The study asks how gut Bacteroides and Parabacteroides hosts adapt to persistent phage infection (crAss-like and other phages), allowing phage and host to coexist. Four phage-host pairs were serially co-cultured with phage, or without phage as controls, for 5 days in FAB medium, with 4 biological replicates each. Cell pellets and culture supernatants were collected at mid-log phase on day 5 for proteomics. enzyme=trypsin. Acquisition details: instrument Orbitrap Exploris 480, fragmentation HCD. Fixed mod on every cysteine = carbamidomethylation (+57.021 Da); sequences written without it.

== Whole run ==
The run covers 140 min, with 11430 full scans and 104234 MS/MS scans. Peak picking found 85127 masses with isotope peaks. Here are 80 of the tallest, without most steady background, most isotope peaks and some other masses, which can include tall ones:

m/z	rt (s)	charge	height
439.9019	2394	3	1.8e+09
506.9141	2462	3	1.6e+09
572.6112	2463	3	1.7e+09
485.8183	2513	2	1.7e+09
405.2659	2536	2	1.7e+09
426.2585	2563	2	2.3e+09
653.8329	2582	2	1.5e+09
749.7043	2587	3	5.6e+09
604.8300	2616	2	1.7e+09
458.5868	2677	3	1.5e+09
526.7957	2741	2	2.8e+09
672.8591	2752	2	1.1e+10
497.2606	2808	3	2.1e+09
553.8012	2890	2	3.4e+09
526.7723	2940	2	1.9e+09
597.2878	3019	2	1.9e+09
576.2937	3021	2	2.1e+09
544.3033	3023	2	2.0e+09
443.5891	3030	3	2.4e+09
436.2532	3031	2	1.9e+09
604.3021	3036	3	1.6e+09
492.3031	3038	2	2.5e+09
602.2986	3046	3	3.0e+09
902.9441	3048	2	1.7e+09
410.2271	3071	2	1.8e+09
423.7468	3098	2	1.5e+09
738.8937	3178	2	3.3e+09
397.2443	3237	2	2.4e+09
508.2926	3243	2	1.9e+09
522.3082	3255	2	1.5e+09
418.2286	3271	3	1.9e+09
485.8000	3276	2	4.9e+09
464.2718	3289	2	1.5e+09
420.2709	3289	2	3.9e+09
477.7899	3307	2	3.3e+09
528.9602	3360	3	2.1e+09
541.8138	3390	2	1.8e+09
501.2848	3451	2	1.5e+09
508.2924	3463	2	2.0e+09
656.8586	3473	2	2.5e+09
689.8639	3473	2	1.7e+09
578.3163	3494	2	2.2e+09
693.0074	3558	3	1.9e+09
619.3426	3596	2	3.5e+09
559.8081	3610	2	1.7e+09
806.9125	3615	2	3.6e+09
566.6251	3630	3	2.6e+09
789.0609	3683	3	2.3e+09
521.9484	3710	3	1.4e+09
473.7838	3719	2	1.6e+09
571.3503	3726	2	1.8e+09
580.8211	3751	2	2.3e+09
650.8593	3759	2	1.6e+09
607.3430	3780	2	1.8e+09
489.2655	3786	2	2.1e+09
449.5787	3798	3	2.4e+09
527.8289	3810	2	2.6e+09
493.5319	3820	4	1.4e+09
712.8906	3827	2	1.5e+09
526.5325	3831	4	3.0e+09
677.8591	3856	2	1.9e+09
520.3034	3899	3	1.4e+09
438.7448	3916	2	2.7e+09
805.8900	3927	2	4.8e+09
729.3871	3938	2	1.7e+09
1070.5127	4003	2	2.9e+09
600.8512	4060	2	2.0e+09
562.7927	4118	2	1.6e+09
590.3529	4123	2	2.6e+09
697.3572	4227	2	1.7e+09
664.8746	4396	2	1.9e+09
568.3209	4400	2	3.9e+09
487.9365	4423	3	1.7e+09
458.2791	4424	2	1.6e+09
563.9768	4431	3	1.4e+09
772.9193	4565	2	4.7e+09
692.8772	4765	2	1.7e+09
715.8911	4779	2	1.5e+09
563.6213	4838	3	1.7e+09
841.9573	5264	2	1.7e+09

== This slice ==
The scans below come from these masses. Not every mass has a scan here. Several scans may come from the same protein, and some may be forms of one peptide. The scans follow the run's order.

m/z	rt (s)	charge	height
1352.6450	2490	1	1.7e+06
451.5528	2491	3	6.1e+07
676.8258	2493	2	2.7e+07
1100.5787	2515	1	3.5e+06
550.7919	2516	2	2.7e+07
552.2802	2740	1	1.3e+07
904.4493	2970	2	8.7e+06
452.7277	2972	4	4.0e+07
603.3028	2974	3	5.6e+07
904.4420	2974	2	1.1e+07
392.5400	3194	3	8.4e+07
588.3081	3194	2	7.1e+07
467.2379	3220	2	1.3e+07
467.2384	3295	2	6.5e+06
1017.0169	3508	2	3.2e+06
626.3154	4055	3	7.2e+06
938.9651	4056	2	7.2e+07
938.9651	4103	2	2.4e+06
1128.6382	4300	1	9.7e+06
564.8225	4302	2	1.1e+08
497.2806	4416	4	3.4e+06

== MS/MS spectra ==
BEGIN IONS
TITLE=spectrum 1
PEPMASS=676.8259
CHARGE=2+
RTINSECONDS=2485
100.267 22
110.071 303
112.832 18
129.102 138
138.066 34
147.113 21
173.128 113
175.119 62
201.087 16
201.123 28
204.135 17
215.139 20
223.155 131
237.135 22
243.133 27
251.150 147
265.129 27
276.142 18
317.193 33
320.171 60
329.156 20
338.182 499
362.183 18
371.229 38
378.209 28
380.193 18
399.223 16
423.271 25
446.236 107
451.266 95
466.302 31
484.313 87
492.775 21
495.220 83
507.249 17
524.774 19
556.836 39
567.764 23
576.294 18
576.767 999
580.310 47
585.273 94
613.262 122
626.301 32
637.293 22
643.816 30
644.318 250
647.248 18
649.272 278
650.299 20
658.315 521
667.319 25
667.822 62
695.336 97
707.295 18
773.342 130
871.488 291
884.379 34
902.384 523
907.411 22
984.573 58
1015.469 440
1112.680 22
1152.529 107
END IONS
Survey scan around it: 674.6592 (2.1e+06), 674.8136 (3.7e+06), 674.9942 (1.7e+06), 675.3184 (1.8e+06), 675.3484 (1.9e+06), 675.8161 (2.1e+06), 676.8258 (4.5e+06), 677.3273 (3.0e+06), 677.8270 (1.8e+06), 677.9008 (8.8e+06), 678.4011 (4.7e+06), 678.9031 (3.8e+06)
Assignment: TVHIEDPDEAAR (secure, 99%)
From: Phosphate butyryltransferase (DWX27_17875, A0A3E4L2J8, Bacteroides intestinalis)
Assigned peaks:
- 110.071: H immonium
- 173.128: a2
- 175.119: y1
- 201.087: internal EA
- 201.123: b2
- 215.139: internal IE-CO
- 223.155: internal HI-CO
- 237.135: internal VH
- 243.133: internal IE
- 251.150: internal HI
- 317.193: y3
- 320.171: b3-H2O
- 338.182: b3
- 362.183: internal HIE-H2O
- 380.193: internal HIE
- 423.271: a4
- 446.236: y4
- 451.266: b4
- 495.220: internal HIED
- 567.764: y10-H2O++
- 576.767: y10++
- 580.310: b5
- 626.301: y11++
- 658.315: y6
- 667.822: p-H2O++
- 695.336: b6
- 773.342: y7
- 884.379: y8-H2O
- 902.384: y8
- 907.411: b8
- 1015.469: y9
- 1152.529: y10

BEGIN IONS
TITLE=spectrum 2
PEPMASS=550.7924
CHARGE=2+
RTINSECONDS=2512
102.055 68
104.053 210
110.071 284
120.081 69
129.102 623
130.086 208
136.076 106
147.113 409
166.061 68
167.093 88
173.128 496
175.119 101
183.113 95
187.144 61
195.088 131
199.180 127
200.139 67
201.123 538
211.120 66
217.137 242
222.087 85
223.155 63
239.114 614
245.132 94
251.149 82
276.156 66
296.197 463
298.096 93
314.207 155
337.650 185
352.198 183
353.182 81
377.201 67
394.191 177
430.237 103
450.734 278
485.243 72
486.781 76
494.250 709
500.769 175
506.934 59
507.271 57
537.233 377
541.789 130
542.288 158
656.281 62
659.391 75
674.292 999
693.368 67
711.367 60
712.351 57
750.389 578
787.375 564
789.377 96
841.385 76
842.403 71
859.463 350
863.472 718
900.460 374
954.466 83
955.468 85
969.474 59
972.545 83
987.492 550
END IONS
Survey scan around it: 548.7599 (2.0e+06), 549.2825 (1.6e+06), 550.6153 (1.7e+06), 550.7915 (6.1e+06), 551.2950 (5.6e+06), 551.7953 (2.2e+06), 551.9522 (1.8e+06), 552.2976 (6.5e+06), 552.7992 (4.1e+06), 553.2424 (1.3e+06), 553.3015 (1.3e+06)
Assignment: ISLIHCTEK (secure, 99%)
From: Phosphate butyryltransferase (DWX27_17875, A0A3E4L2J8, Bacteroides intestinalis)
Assigned peaks:
- 102.055: E immonium
- 110.071: H immonium
- 129.102: y1-H2O
- 130.086: y1-NH3
- 147.113: y1
- 173.128: a2
- 183.113: b2-H2O
- 201.123: b2
- 223.155: internal IH-CO
- 251.149: internal IH
- 276.156: y2
- 296.197: b3-H2O
- 298.096: internal HC
- 314.207: b3
- 337.650: y5++
- 377.201: y3
- 394.191: y6++
- 450.734: y7++
- 485.243: y8-H2O++
- 494.250: y8++
- 537.233: y4
- 541.789: p-H2O++
- 542.288: p-H2O++ iso1
- 656.281: y5-H2O
- 674.292: y5
- 787.375: y6
- 900.460: y7
- 954.466: b8
- 955.468: b8 iso1
- 969.474: y8-H2O
- 987.492: y8
Further peaks fit a co-eluting peptide: THLGGYINAR, charge 2, m/z 551.29; its peaks: y1 175.119, b2 239.114, b3 352.198, y6 693.368, y7 750.389, y8 863.472

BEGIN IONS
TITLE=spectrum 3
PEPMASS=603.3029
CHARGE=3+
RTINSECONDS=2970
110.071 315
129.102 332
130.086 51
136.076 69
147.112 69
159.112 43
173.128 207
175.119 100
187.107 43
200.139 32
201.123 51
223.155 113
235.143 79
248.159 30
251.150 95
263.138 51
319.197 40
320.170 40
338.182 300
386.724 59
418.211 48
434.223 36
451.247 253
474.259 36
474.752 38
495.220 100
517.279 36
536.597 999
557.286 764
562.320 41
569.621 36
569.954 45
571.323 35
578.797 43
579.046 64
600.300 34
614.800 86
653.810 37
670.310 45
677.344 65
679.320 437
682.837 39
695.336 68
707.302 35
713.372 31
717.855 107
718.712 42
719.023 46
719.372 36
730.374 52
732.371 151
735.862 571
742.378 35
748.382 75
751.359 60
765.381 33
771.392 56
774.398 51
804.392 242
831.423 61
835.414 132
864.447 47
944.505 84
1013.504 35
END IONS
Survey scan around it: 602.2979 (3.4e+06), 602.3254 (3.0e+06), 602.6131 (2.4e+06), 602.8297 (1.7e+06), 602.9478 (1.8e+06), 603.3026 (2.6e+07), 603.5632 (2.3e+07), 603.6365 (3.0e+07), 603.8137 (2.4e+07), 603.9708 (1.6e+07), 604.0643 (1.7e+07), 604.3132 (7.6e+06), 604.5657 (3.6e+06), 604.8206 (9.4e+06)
Relative to scan 1, the neutral mass is about 455.25 Da heavier. Recurring here: that scan's b2, b3, b6 and y1. Moved by the same mass, divided by the ion's charge: that scan's y10++ to 804.392 (y14++ here).
Assignment: TVHIEDPDEAAREAVR (secure, 99%)
From: Phosphate butyryltransferase (DWX27_17875, A0A3E4L2J8, Bacteroides intestinalis)
Assigned peaks:
- 110.071: H immonium
- 173.128: a2
- 175.119: y1
- 201.123: b2
- 223.155: internal HI-CO
- 251.150: internal HI
- 320.170: b3-H2O
- 338.182: b3
- 386.724: y7++
- 451.247: y8++
- 495.220: internal HIED
- 536.597: y14+++
- 557.286: y10++
- 569.621: y15+++
- 569.954: y15+++ iso1
- 614.800: y11++
- 670.310: y12-H2O++
- 679.320: y12++
- 695.336: b6
- 735.862: y13++
- 804.392: y14++
Further peaks fit a co-eluting peptide: YVLTANAPETK, charge 2, m/z 603.82; its peaks: y1 147.112, y2 248.159, b2 263.138, y4 474.259, y7 730.374, y8 831.423, y9 944.505

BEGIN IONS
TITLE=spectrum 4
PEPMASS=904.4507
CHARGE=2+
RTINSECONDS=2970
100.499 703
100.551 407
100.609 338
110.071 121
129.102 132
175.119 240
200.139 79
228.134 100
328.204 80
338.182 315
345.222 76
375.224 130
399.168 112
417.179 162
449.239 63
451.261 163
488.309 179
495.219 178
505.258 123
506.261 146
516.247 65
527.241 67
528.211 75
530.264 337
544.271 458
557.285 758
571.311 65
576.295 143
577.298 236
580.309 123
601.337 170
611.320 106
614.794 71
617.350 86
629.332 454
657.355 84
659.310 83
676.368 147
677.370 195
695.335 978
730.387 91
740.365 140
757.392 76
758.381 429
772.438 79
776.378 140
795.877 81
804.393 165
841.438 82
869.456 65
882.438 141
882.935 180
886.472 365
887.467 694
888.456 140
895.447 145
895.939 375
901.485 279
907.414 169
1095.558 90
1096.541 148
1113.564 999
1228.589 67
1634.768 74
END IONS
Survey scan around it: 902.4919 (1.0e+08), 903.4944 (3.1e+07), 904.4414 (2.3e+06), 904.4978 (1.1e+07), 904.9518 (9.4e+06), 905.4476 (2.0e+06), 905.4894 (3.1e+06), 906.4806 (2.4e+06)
The same neutral mass as scan 3, in a different charge state and at about the same time. Shared peaks include scan 3's b3, b6, y1, y10++, y11++ and y14++.
Assignment: TVHIEDPDEAAREAVR (secure, 99%)
From: Phosphate butyryltransferase (DWX27_17875, A0A3E4L2J8, Bacteroides intestinalis)
Assigned peaks:
- 110.071: H immonium
- 175.119: y1
- 338.182: b3
- 345.222: y3
- 451.261: b4
- 495.219: internal HIED
- 557.285: y10++
- 580.309: b5
- 614.794: y11++
- 659.310: b12-NH3++
- 695.335: b6
- 772.438: y7
- 795.877: y14-NH3++
- 804.393: y14++
- 895.447: p-H2O++
- 895.939: p-NH3++
- 901.485: y8
- 907.414: b8
- 1095.558: y10-H2O
- 1096.541: y10-NH3
- 1113.564: y10
- 1228.589: y11

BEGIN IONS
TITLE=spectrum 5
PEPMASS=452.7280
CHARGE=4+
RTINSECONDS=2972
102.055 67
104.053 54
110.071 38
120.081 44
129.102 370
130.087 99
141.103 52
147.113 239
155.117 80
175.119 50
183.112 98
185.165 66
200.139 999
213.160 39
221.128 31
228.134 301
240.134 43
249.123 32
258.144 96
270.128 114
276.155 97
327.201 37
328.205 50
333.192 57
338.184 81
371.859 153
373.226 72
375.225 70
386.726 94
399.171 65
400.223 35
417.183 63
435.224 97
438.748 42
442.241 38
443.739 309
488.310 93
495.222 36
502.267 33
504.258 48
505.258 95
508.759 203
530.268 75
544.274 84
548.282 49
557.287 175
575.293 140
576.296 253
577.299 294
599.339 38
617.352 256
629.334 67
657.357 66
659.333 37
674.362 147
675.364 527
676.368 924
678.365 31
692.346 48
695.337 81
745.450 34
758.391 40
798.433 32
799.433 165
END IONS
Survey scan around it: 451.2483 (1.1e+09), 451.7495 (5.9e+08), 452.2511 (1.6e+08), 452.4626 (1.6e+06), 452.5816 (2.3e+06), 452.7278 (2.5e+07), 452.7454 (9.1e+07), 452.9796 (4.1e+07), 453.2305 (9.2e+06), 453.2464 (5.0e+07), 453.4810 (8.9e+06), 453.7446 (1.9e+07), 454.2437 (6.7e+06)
Same neutral mass as scan 4, in a different charge state and at about the same time. Shared peaks include that scan's b3, b6, y1 and y10++.
Assignment: TVHIEDPDEAAREAVR (probable, 90%)
From: Phosphate butyryltransferase (DWX27_17875, A0A3E4L2J8, Bacteroides intestinalis)
Assigned peaks:
- 102.055: E immonium
- 110.071: H immonium
- 175.119: y1
- 183.112: b2-H2O
- 338.184: b3
- 371.859: y10+++
- 386.726: y7++
- 442.241: y8-H2O++
- 508.759: y9++
- 548.282: y10-H2O++
- 557.287: y10++
- 695.337: b6
Further peaks fit a co-eluting peptide: NIVAGNWK, charge 2, m/z 451.25; its peaks: y1 147.113, b2 228.134, b3 327.201, y2 333.192, y4 504.258, y5 575.293, y6 674.362

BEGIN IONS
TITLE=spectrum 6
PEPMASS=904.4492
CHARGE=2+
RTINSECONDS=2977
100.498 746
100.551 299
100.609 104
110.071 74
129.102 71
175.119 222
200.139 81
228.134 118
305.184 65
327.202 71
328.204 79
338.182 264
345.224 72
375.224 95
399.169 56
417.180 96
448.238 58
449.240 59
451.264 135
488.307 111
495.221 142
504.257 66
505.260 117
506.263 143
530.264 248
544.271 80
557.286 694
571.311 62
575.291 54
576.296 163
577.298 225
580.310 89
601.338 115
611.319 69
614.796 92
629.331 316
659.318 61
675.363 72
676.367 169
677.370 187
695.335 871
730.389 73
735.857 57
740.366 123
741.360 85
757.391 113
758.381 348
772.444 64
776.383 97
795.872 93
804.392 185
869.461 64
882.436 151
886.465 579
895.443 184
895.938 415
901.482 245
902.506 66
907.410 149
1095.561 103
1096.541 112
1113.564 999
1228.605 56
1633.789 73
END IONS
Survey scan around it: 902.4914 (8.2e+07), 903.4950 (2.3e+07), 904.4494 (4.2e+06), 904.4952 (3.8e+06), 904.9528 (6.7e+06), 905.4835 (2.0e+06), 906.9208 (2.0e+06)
Same neutral mass as scan 5, in a different charge state and at about the same time. Recurring here: that scan's b3, b6, y1 and y10++.
Assignment: TVHIEDPDEAAREAVR (secure, 99%)
From: Phosphate butyryltransferase (DWX27_17875, A0A3E4L2J8, Bacteroides intestinalis)
Assigned peaks:
- 110.071: H immonium
- 175.119: y1
- 338.182: b3
- 345.224: y3
- 451.264: b4
- 495.221: internal HIED
- 557.286: y10++
- 580.310: b5
- 614.796: y11++
- 695.335: b6
- 735.857: y13++
- 772.444: y7
- 795.872: y14-NH3++
- 804.392: y14++
- 895.443: p-H2O++
- 895.938: p-NH3++
- 901.482: y8
- 907.410: b8
- 1095.561: y10-H2O
- 1096.541: y10-NH3
- 1113.564: y10
- 1228.605: y11
- 1633.789: b15

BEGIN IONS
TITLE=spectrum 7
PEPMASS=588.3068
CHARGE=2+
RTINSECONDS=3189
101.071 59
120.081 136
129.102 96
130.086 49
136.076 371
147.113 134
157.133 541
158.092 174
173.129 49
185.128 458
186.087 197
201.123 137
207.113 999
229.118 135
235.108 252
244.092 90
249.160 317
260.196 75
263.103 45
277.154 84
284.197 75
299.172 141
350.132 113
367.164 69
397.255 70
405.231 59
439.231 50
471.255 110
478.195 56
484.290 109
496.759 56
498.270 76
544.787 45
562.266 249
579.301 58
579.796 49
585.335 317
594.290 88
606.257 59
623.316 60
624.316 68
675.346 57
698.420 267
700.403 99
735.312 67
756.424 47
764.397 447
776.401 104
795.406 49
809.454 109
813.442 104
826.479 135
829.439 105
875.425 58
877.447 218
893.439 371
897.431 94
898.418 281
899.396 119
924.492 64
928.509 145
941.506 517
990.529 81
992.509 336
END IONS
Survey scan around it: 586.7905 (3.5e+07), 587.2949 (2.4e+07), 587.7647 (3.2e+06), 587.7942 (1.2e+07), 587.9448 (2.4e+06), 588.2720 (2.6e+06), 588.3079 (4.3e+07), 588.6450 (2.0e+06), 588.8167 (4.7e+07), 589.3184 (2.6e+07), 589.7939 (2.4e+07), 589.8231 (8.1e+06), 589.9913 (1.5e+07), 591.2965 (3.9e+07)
Assignment: SFDQLTSHLK (secure, 99%)
From: Phosphate butyryltransferase (DWX27_17875, A0A3E4L2J8, Bacteroides intestinalis)
Assigned peaks:
- 101.071: Q immonium
- 120.081: F immonium
- 129.102: y1-H2O
- 130.086: y1-NH3
- 147.113: y1
- 207.113: a2
- 235.108: b2
- 244.092: internal DQ
- 260.196: y2
- 263.103: internal FD
- 350.132: b3
- 397.255: y3
- 405.231: y7-NH3++
- 439.231: internal LTSH
- 471.255: y8++
- 478.195: b4
- 484.290: y4
- 544.787: y9++
- 579.301: p-H2O++
- 579.796: p-NH3++
- 585.335: y5
- 698.420: y6
- 809.454: y7-NH3
- 826.479: y7
- 899.396: b8-NH3
- 941.506: y8
Further peaks fit a co-eluting peptide: AIVEGINM(ox)VSK, charge 2, m/z 588.82; its peaks: b2 185.128, b3 284.197, y5 594.290, y7 764.397, y8 893.439, y9 992.509

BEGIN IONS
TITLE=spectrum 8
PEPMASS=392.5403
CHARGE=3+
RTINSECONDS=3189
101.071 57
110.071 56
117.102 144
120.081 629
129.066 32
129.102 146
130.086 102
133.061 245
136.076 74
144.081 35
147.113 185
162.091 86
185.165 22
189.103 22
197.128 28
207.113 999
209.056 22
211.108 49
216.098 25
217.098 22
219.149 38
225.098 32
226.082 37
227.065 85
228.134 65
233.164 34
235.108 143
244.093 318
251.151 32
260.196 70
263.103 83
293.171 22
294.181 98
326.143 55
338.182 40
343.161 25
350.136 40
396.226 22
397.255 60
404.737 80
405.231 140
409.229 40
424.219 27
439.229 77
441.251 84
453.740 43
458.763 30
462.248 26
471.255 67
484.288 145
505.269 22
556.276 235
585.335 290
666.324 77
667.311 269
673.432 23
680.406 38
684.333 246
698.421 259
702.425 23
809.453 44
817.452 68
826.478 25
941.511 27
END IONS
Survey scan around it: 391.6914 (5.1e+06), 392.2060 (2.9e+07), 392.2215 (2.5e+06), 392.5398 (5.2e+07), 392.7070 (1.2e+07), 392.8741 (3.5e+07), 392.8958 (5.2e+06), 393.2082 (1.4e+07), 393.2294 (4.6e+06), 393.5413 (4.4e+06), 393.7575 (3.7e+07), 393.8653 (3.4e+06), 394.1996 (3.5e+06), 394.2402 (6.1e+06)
Same neutral mass as scan 7, in a different charge state and at about the same time. Shared peaks include that scan's y2, y3, y4, y5, y6, y7, y8 and y8++.
Assignment: SFDQLTSHLK (secure, 99%)
From: Phosphate butyryltransferase (DWX27_17875, A0A3E4L2J8, Bacteroides intestinalis)
Assigned peaks:
- 101.071: Q immonium
- 110.071: H immonium
- 120.081: F immonium
- 129.102: y1-H2O
- 130.086: y1-NH3
- 147.113: y1
- 207.113: a2
- 216.098: internal DQ-CO
- 217.098: b2-H2O
- 225.098: internal SH
- 235.108: b2
- 244.093: internal DQ
- 251.151: internal HL
- 260.196: y2
- 263.103: internal FD
- 293.171: y5++
- 326.143: internal TSH
- 338.182: internal SHL
- 350.136: b3
- 397.255: y3
- 404.737: y7-H2O++
- 405.231: y7-NH3++
- 439.229: internal LTSH
- 462.248: y8-H2O++
- 471.255: y8++
- 484.288: y4
- 585.335: y5
- 680.406: y6-H2O
- 698.421: y6
- 809.453: y7-NH3
- 826.478: y7
- 941.511: y8

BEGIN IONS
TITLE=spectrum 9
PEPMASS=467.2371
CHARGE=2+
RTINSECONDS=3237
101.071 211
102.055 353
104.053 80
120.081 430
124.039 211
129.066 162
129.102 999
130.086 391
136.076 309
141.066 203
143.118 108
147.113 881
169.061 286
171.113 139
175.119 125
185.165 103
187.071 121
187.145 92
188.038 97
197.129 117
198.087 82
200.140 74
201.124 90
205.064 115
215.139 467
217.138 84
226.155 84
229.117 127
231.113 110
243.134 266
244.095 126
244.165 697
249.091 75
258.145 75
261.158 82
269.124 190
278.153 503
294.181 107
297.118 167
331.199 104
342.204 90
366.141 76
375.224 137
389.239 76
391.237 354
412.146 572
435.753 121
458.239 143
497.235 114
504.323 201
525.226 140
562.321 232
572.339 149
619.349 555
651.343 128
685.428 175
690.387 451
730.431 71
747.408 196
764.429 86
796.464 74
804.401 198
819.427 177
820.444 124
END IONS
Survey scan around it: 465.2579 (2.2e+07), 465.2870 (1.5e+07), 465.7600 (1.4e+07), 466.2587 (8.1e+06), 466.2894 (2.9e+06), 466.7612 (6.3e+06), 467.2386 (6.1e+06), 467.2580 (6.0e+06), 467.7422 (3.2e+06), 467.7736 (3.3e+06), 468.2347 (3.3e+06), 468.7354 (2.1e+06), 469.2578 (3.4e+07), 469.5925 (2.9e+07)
Assignment: EGGADILMK (secure, 99%)
From: Phosphate butyryltransferase (DWX27_17875, A0A3E4L2J8, Bacteroides intestinalis)
Assigned peaks:
- 101.071: internal GA-CO
- 102.055: a1
- 104.053: M immonium
- 129.066: internal GA
- 129.102: y1-H2O
- 130.086: y1-NH3
- 147.113: y1
- 169.061: b2-H2O
- 187.071: b2
- 201.124: internal DI-CO
- 229.117: internal DI
- 244.095: b3
- 278.153: y2
- 297.118: b4-H2O
- 342.204: internal DIL
- 391.237: y3
- 412.146: b5-H2O
- 458.239: p-H2O++
- 504.323: y4
- 525.226: b6-H2O
- 619.349: y5
- 690.387: y6
- 747.408: y7

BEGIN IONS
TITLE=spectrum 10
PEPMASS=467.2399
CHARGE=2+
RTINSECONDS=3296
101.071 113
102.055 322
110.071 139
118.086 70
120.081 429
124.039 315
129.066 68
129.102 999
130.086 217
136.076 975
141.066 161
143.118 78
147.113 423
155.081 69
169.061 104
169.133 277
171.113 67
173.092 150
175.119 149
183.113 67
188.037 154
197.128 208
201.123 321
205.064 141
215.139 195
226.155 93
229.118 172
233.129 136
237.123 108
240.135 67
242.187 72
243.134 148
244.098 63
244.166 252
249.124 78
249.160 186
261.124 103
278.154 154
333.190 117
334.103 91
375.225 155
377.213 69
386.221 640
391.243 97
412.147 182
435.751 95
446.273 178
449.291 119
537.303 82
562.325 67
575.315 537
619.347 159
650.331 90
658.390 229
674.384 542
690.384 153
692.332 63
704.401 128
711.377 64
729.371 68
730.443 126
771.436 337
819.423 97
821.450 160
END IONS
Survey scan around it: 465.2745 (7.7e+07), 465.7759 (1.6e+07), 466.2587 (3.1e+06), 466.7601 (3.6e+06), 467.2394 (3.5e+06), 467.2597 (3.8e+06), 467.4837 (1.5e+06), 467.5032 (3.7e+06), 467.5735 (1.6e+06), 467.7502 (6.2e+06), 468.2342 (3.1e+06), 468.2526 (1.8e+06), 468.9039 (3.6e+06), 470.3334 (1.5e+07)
Same precursor as scan 9. Shared peaks include scan 9's b3, y1, y2, y3, y5 and y6.
Assignment: EGGADILMK (secure, 99%)
From: Phosphate butyryltransferase (DWX27_17875, A0A3E4L2J8, Bacteroides intestinalis)
Assigned peaks:
- 102.055: a1
- 129.102: y1-H2O
- 130.086: y1-NH3
- 147.113: y1
- 169.061: b2-H2O
- 244.098: b3
- 261.124: y2-NH3
- 278.154: y2
- 391.243: y3
- 412.147: b5-H2O
- 619.347: y5
- 690.384: y6

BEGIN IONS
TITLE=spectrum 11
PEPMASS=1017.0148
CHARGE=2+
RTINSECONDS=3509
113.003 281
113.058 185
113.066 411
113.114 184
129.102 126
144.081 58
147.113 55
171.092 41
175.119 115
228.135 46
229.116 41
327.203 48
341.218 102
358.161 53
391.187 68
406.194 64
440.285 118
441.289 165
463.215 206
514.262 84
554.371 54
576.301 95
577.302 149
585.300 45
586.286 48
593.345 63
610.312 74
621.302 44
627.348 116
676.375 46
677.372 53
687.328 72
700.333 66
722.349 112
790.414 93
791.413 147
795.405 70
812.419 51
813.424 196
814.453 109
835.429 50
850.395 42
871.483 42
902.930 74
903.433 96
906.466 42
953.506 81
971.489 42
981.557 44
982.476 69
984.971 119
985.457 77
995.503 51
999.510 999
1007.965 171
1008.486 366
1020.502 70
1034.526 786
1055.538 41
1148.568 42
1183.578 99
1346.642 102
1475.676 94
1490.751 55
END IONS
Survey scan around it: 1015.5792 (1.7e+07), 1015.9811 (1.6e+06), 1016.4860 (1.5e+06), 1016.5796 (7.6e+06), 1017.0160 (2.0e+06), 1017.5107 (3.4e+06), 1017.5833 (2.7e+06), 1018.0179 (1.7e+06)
Assignment: RIAVVCANDPNTEYAIAR (uncertain, 60%)
From: Phosphate butyryltransferase (DWX27_17875, A0A3E4L2J8, Bacteroides intestinalis), if the peptide is right
Assigned peaks:
- 175.119: y1
- 593.345: y5
- 982.476: b9-NH3
- 999.510: b9
- 1008.486: p-NH3++
- 1034.526: y9

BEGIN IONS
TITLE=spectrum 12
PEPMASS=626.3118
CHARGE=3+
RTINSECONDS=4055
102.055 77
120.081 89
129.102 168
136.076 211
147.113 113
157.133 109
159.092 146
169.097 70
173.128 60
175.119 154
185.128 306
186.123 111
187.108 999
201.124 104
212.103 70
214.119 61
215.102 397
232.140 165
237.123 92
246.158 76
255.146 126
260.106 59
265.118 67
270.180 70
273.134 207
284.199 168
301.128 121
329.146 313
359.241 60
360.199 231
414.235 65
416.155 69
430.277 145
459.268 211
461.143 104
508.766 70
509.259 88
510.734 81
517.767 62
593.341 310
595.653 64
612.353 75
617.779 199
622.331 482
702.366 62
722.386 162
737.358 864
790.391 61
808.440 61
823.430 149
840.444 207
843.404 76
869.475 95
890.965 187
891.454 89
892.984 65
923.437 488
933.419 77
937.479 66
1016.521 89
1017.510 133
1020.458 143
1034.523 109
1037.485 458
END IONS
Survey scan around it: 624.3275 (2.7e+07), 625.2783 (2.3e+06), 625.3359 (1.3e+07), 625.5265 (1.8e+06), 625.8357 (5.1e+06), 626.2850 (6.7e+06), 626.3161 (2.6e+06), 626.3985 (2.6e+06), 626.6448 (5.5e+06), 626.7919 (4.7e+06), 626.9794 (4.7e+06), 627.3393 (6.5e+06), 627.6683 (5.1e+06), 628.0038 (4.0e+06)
Assignment: IAVVCANDPNTEYAIAR (secure, 99%)
From: Phosphate butyryltransferase (DWX27_17875, A0A3E4L2J8, Bacteroides intestinalis)
Assigned peaks:
- 102.055: E immonium
- 136.076: Y immonium
- 157.133: a2
- 175.119: y1
- 185.128: b2
- 246.158: y2
- 270.180: internal AVV
- 284.199: b3
- 359.241: y3
- 430.277: y4
- 461.143: internal CAND
- 508.766: y9-H2O++
- 509.259: y9-NH3++
- 517.767: y9++
- 593.341: y5
- 722.386: y6
- 823.430: y7
- 843.404: b8
- 923.437: b9-NH3
- 937.479: y8
- 1016.521: y9-H2O
- 1017.510: y9-NH3
- 1034.523: y9
- 1037.485: b10-NH3
Further peaks fit a co-eluting peptide: DVNWDYVQGR, charge 2, m/z 626.29; its peaks: b2 215.102, y2 232.140, b3 329.146, y3 360.199, y4 459.268, y5 622.331, y6 737.358

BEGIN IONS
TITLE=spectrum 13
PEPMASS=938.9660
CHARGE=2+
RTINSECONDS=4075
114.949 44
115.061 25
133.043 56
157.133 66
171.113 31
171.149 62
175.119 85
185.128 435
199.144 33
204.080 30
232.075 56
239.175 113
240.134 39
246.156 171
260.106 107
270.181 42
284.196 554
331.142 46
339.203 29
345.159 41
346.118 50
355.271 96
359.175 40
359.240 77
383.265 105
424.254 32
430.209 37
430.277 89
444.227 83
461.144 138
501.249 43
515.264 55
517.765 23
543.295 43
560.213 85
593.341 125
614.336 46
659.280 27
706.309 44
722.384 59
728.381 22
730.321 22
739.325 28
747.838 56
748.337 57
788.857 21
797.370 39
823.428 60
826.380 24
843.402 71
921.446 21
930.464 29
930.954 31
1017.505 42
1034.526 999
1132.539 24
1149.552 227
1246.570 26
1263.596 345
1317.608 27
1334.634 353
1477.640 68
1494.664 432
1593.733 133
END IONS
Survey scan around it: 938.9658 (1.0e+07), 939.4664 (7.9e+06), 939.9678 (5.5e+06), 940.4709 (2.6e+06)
Same neutral mass as scan 12, at another charge and at about the same time. Recurring here: scan 12's y2, y3, y4, y5, y6, y7, y9 and y9++.
Assignment: IAVVCANDPNTEYAIAR (secure, 99%)
From: Phosphate butyryltransferase (DWX27_17875, A0A3E4L2J8, Bacteroides intestinalis)
Assigned peaks:
- 133.043: C(cam) immonium
- 157.133: a2
- 171.113: internal AV
- 171.149: internal VV-CO
- 175.119: y1
- 185.128: b2
- 199.144: internal VV
- 204.080: internal CA-CO
- 232.075: internal CA
- 246.156: y2
- 260.106: internal VC
- 270.181: internal AVV
- 284.196: b3
- 331.142: internal VCA
- 346.118: internal CAN
- 355.271: a4
- 359.175: internal VVC
- 359.240: y3
- 383.265: b4
- 430.209: internal AVVC
- 430.277: y4
- 461.144: internal CAND
- 517.765: y9++
- 543.295: b5
- 593.341: y5
- 614.336: b6
- 722.384: y6
- 728.381: b7
- 739.325: y13-NH3++
- 747.838: y13++
- 748.337: y13++ iso1
- 788.857: y14-NH3++
- 797.370: y14++
- 823.428: y7
- 826.380: b8-NH3
- 843.402: b8
- 1017.505: y9-NH3
- 1034.526: y9
- 1149.552: y10
- 1246.570: y11-NH3
- 1263.596: y11
- 1317.608: y12-NH3
- 1334.634: y12
- 1477.640: y13-NH3
- 1494.664: y13
- 1593.733: y14

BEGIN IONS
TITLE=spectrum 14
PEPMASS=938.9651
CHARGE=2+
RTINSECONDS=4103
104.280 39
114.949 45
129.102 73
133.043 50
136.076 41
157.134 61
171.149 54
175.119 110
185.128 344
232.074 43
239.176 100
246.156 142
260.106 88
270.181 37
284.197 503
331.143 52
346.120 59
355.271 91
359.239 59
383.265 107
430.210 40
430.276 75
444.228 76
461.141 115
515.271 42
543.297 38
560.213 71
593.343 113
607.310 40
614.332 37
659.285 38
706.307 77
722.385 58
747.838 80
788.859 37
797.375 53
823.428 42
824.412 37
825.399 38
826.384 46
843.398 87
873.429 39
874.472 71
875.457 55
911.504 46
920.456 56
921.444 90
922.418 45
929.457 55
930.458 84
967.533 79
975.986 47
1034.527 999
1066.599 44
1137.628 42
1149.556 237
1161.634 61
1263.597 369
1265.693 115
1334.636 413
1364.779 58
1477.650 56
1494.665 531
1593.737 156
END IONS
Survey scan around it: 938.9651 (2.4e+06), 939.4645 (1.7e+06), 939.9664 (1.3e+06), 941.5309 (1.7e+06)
Same precursor as scan 13 and at about the same time. The peaks in common include scan 13's y9, y10, y11, y12, y13, y13++, y14 and y14++.
Assignment: IAVVCANDPNTEYAIAR (secure, 99%)
From: Phosphate butyryltransferase (DWX27_17875, A0A3E4L2J8, Bacteroides intestinalis)
Assigned peaks:
- 133.043: C(cam) immonium
- 136.076: Y immonium
- 157.134: a2
- 175.119: y1
- 185.128: b2
- 232.074: internal CA
- 246.156: y2
- 260.106: internal VC
- 270.181: internal AVV
- 284.197: b3
- 331.143: internal VCA
- 346.120: internal CAN
- 355.271: a4
- 359.239: y3
- 383.265: b4
- 430.210: internal AVVC
- 430.276: y4
- 543.297: b5
- 593.343: y5
- 614.332: b6
- 722.385: y6
- 747.838: y13++
- 788.859: y14-NH3++
- 797.375: y14++
- 823.428: y7
- 825.399: b8-H2O
- 826.384: b8-NH3
- 843.398: b8
- 920.456: y8-NH3
- 930.458: p-NH3++
- 1034.527: y9
- 1149.556: y10
- 1263.597: y11
- 1334.636: y12
- 1477.650: y13-NH3
- 1494.665: y13
- 1593.737: y14

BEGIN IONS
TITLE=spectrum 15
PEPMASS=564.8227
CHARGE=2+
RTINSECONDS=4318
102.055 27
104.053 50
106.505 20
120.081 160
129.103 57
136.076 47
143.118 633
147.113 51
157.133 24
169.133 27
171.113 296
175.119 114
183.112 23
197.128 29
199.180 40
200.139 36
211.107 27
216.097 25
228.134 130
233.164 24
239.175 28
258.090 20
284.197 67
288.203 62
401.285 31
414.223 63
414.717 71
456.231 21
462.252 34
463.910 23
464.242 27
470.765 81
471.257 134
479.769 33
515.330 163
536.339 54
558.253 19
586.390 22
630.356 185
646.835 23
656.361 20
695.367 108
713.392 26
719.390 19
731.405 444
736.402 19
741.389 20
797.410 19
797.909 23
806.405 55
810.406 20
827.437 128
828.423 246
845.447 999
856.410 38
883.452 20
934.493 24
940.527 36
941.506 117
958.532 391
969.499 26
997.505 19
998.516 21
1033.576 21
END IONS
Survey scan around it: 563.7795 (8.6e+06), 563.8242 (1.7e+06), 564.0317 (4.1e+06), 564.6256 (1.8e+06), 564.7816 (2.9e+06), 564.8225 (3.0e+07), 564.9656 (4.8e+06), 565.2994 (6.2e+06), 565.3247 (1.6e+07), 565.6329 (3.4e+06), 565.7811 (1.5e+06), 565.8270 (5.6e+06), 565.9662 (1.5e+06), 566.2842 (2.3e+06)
Assignment: GIINTDNLLR (secure, 99%)
From: Phosphate butyryltransferase (DWX27_17875, A0A3E4L2J8, Bacteroides intestinalis)
Assigned peaks:
- 143.118: a2
- 171.113: b2
- 175.119: y1
- 200.139: internal IN-CO
- 216.097: internal NT
- 228.134: internal IN
- 284.197: b3
- 288.203: y2
- 401.285: y3
- 414.223: y7-H2O++
- 414.717: y7-NH3++
- 470.765: y8-H2O++
- 471.257: y8-NH3++
- 479.769: y8++
- 515.330: y4
- 630.356: y5
- 713.392: y6-H2O
- 731.405: y6
- 827.437: y7-H2O
- 828.423: y7-NH3
- 845.447: y7
- 940.527: y8-H2O
- 941.506: y8-NH3
- 958.532: y8

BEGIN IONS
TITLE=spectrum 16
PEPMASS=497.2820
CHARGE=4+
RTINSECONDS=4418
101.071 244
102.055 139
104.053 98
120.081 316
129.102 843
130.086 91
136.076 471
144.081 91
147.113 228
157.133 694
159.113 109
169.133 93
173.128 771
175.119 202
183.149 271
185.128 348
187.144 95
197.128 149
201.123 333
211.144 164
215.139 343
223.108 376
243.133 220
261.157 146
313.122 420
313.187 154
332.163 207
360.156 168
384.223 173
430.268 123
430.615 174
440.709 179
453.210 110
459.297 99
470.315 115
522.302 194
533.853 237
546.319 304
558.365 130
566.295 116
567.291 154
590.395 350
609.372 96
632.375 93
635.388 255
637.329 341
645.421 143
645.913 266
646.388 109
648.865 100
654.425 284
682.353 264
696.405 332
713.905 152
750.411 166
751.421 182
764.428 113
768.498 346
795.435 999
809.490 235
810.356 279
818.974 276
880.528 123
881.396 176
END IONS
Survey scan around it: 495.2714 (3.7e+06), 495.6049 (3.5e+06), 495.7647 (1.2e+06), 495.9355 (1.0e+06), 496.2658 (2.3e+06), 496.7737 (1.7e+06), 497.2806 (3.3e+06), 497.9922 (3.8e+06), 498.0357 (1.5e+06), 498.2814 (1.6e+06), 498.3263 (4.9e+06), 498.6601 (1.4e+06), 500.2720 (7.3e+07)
Assignment: VSYPIYHIENIVKPVSK (probable, 90%)
From: a variant or close relative of Phosphoenolpyruvate carboxykinase (ATP) (pckA, A0A6N2V4I3, Bacteroides intestinalis)
Assigned peaks:
- 102.055: E immonium
- 129.102: y1-H2O
- 130.086: y1-NH3
- 136.076: Y immonium
- 147.113: y1
- 159.113: a2
- 332.163: b3-H2O
- 430.268: y4
- 546.319: y14+++
- 558.365: y5
- 632.375: y11++
- 713.905: y12++
- 818.974: y14++

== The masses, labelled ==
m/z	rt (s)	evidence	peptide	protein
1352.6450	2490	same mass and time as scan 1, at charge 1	TVHIEDPDEAAR	Phosphate butyryltransferase (A0A3E4L2J8)
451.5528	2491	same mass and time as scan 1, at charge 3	TVHIEDPDEAAR	Phosphate butyryltransferase (A0A3E4L2J8)
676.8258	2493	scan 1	TVHIEDPDEAAR	Phosphate butyryltransferase (A0A3E4L2J8)
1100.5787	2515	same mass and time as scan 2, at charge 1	ISLIHCTEK	Phosphate butyryltransferase (A0A3E4L2J8)
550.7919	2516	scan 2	ISLIHCTEK	Phosphate butyryltransferase (A0A3E4L2J8)
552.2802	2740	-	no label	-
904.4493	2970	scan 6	TVHIEDPDEAAREAVR	Phosphate butyryltransferase (A0A3E4L2J8)
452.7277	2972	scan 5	TVHIEDPDEAAREAVR	Phosphate butyryltransferase (A0A3E4L2J8)
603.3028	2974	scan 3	TVHIEDPDEAAREAVR	Phosphate butyryltransferase (A0A3E4L2J8)
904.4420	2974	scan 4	TVHIEDPDEAAREAVR	Phosphate butyryltransferase (A0A3E4L2J8)
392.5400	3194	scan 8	SFDQLTSHLK	Phosphate butyryltransferase (A0A3E4L2J8)
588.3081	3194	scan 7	SFDQLTSHLK	Phosphate butyryltransferase (A0A3E4L2J8)
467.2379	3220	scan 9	EGGADILMK	Phosphate butyryltransferase (A0A3E4L2J8)
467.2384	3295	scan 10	EGGADILMK	Phosphate butyryltransferase (A0A3E4L2J8)
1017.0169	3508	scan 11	RIAVVCANDPNTEYAIAR (uncertain)	Phosphate butyryltransferase (A0A3E4L2J8), if the peptide is right
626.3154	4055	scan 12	IAVVCANDPNTEYAIAR	Phosphate butyryltransferase (A0A3E4L2J8)
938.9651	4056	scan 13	IAVVCANDPNTEYAIAR	Phosphate butyryltransferase (A0A3E4L2J8)
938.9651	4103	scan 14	IAVVCANDPNTEYAIAR	Phosphate butyryltransferase (A0A3E4L2J8)
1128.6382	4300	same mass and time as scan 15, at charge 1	GIINTDNLLR	Phosphate butyryltransferase (A0A3E4L2J8)
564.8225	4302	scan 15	GIINTDNLLR	Phosphate butyryltransferase (A0A3E4L2J8)
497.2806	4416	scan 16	VSYPIYHIENIVKPVSK	a variant or close relative of pckA

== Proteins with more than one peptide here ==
- Scans 1, 2, 3, 4, 5, 6, 7, 8, 9, 10, 12, 13, 14 and 15: 7 peptides of Phosphate butyryltransferase (DWX27_17875, A0A3E4L2J8, Bacteroides intestinalis). These scans cover residues 6-15, 23-39, 72-87, 91-109 and 177-185 of its 304 residues. Scan 11 may belong here too.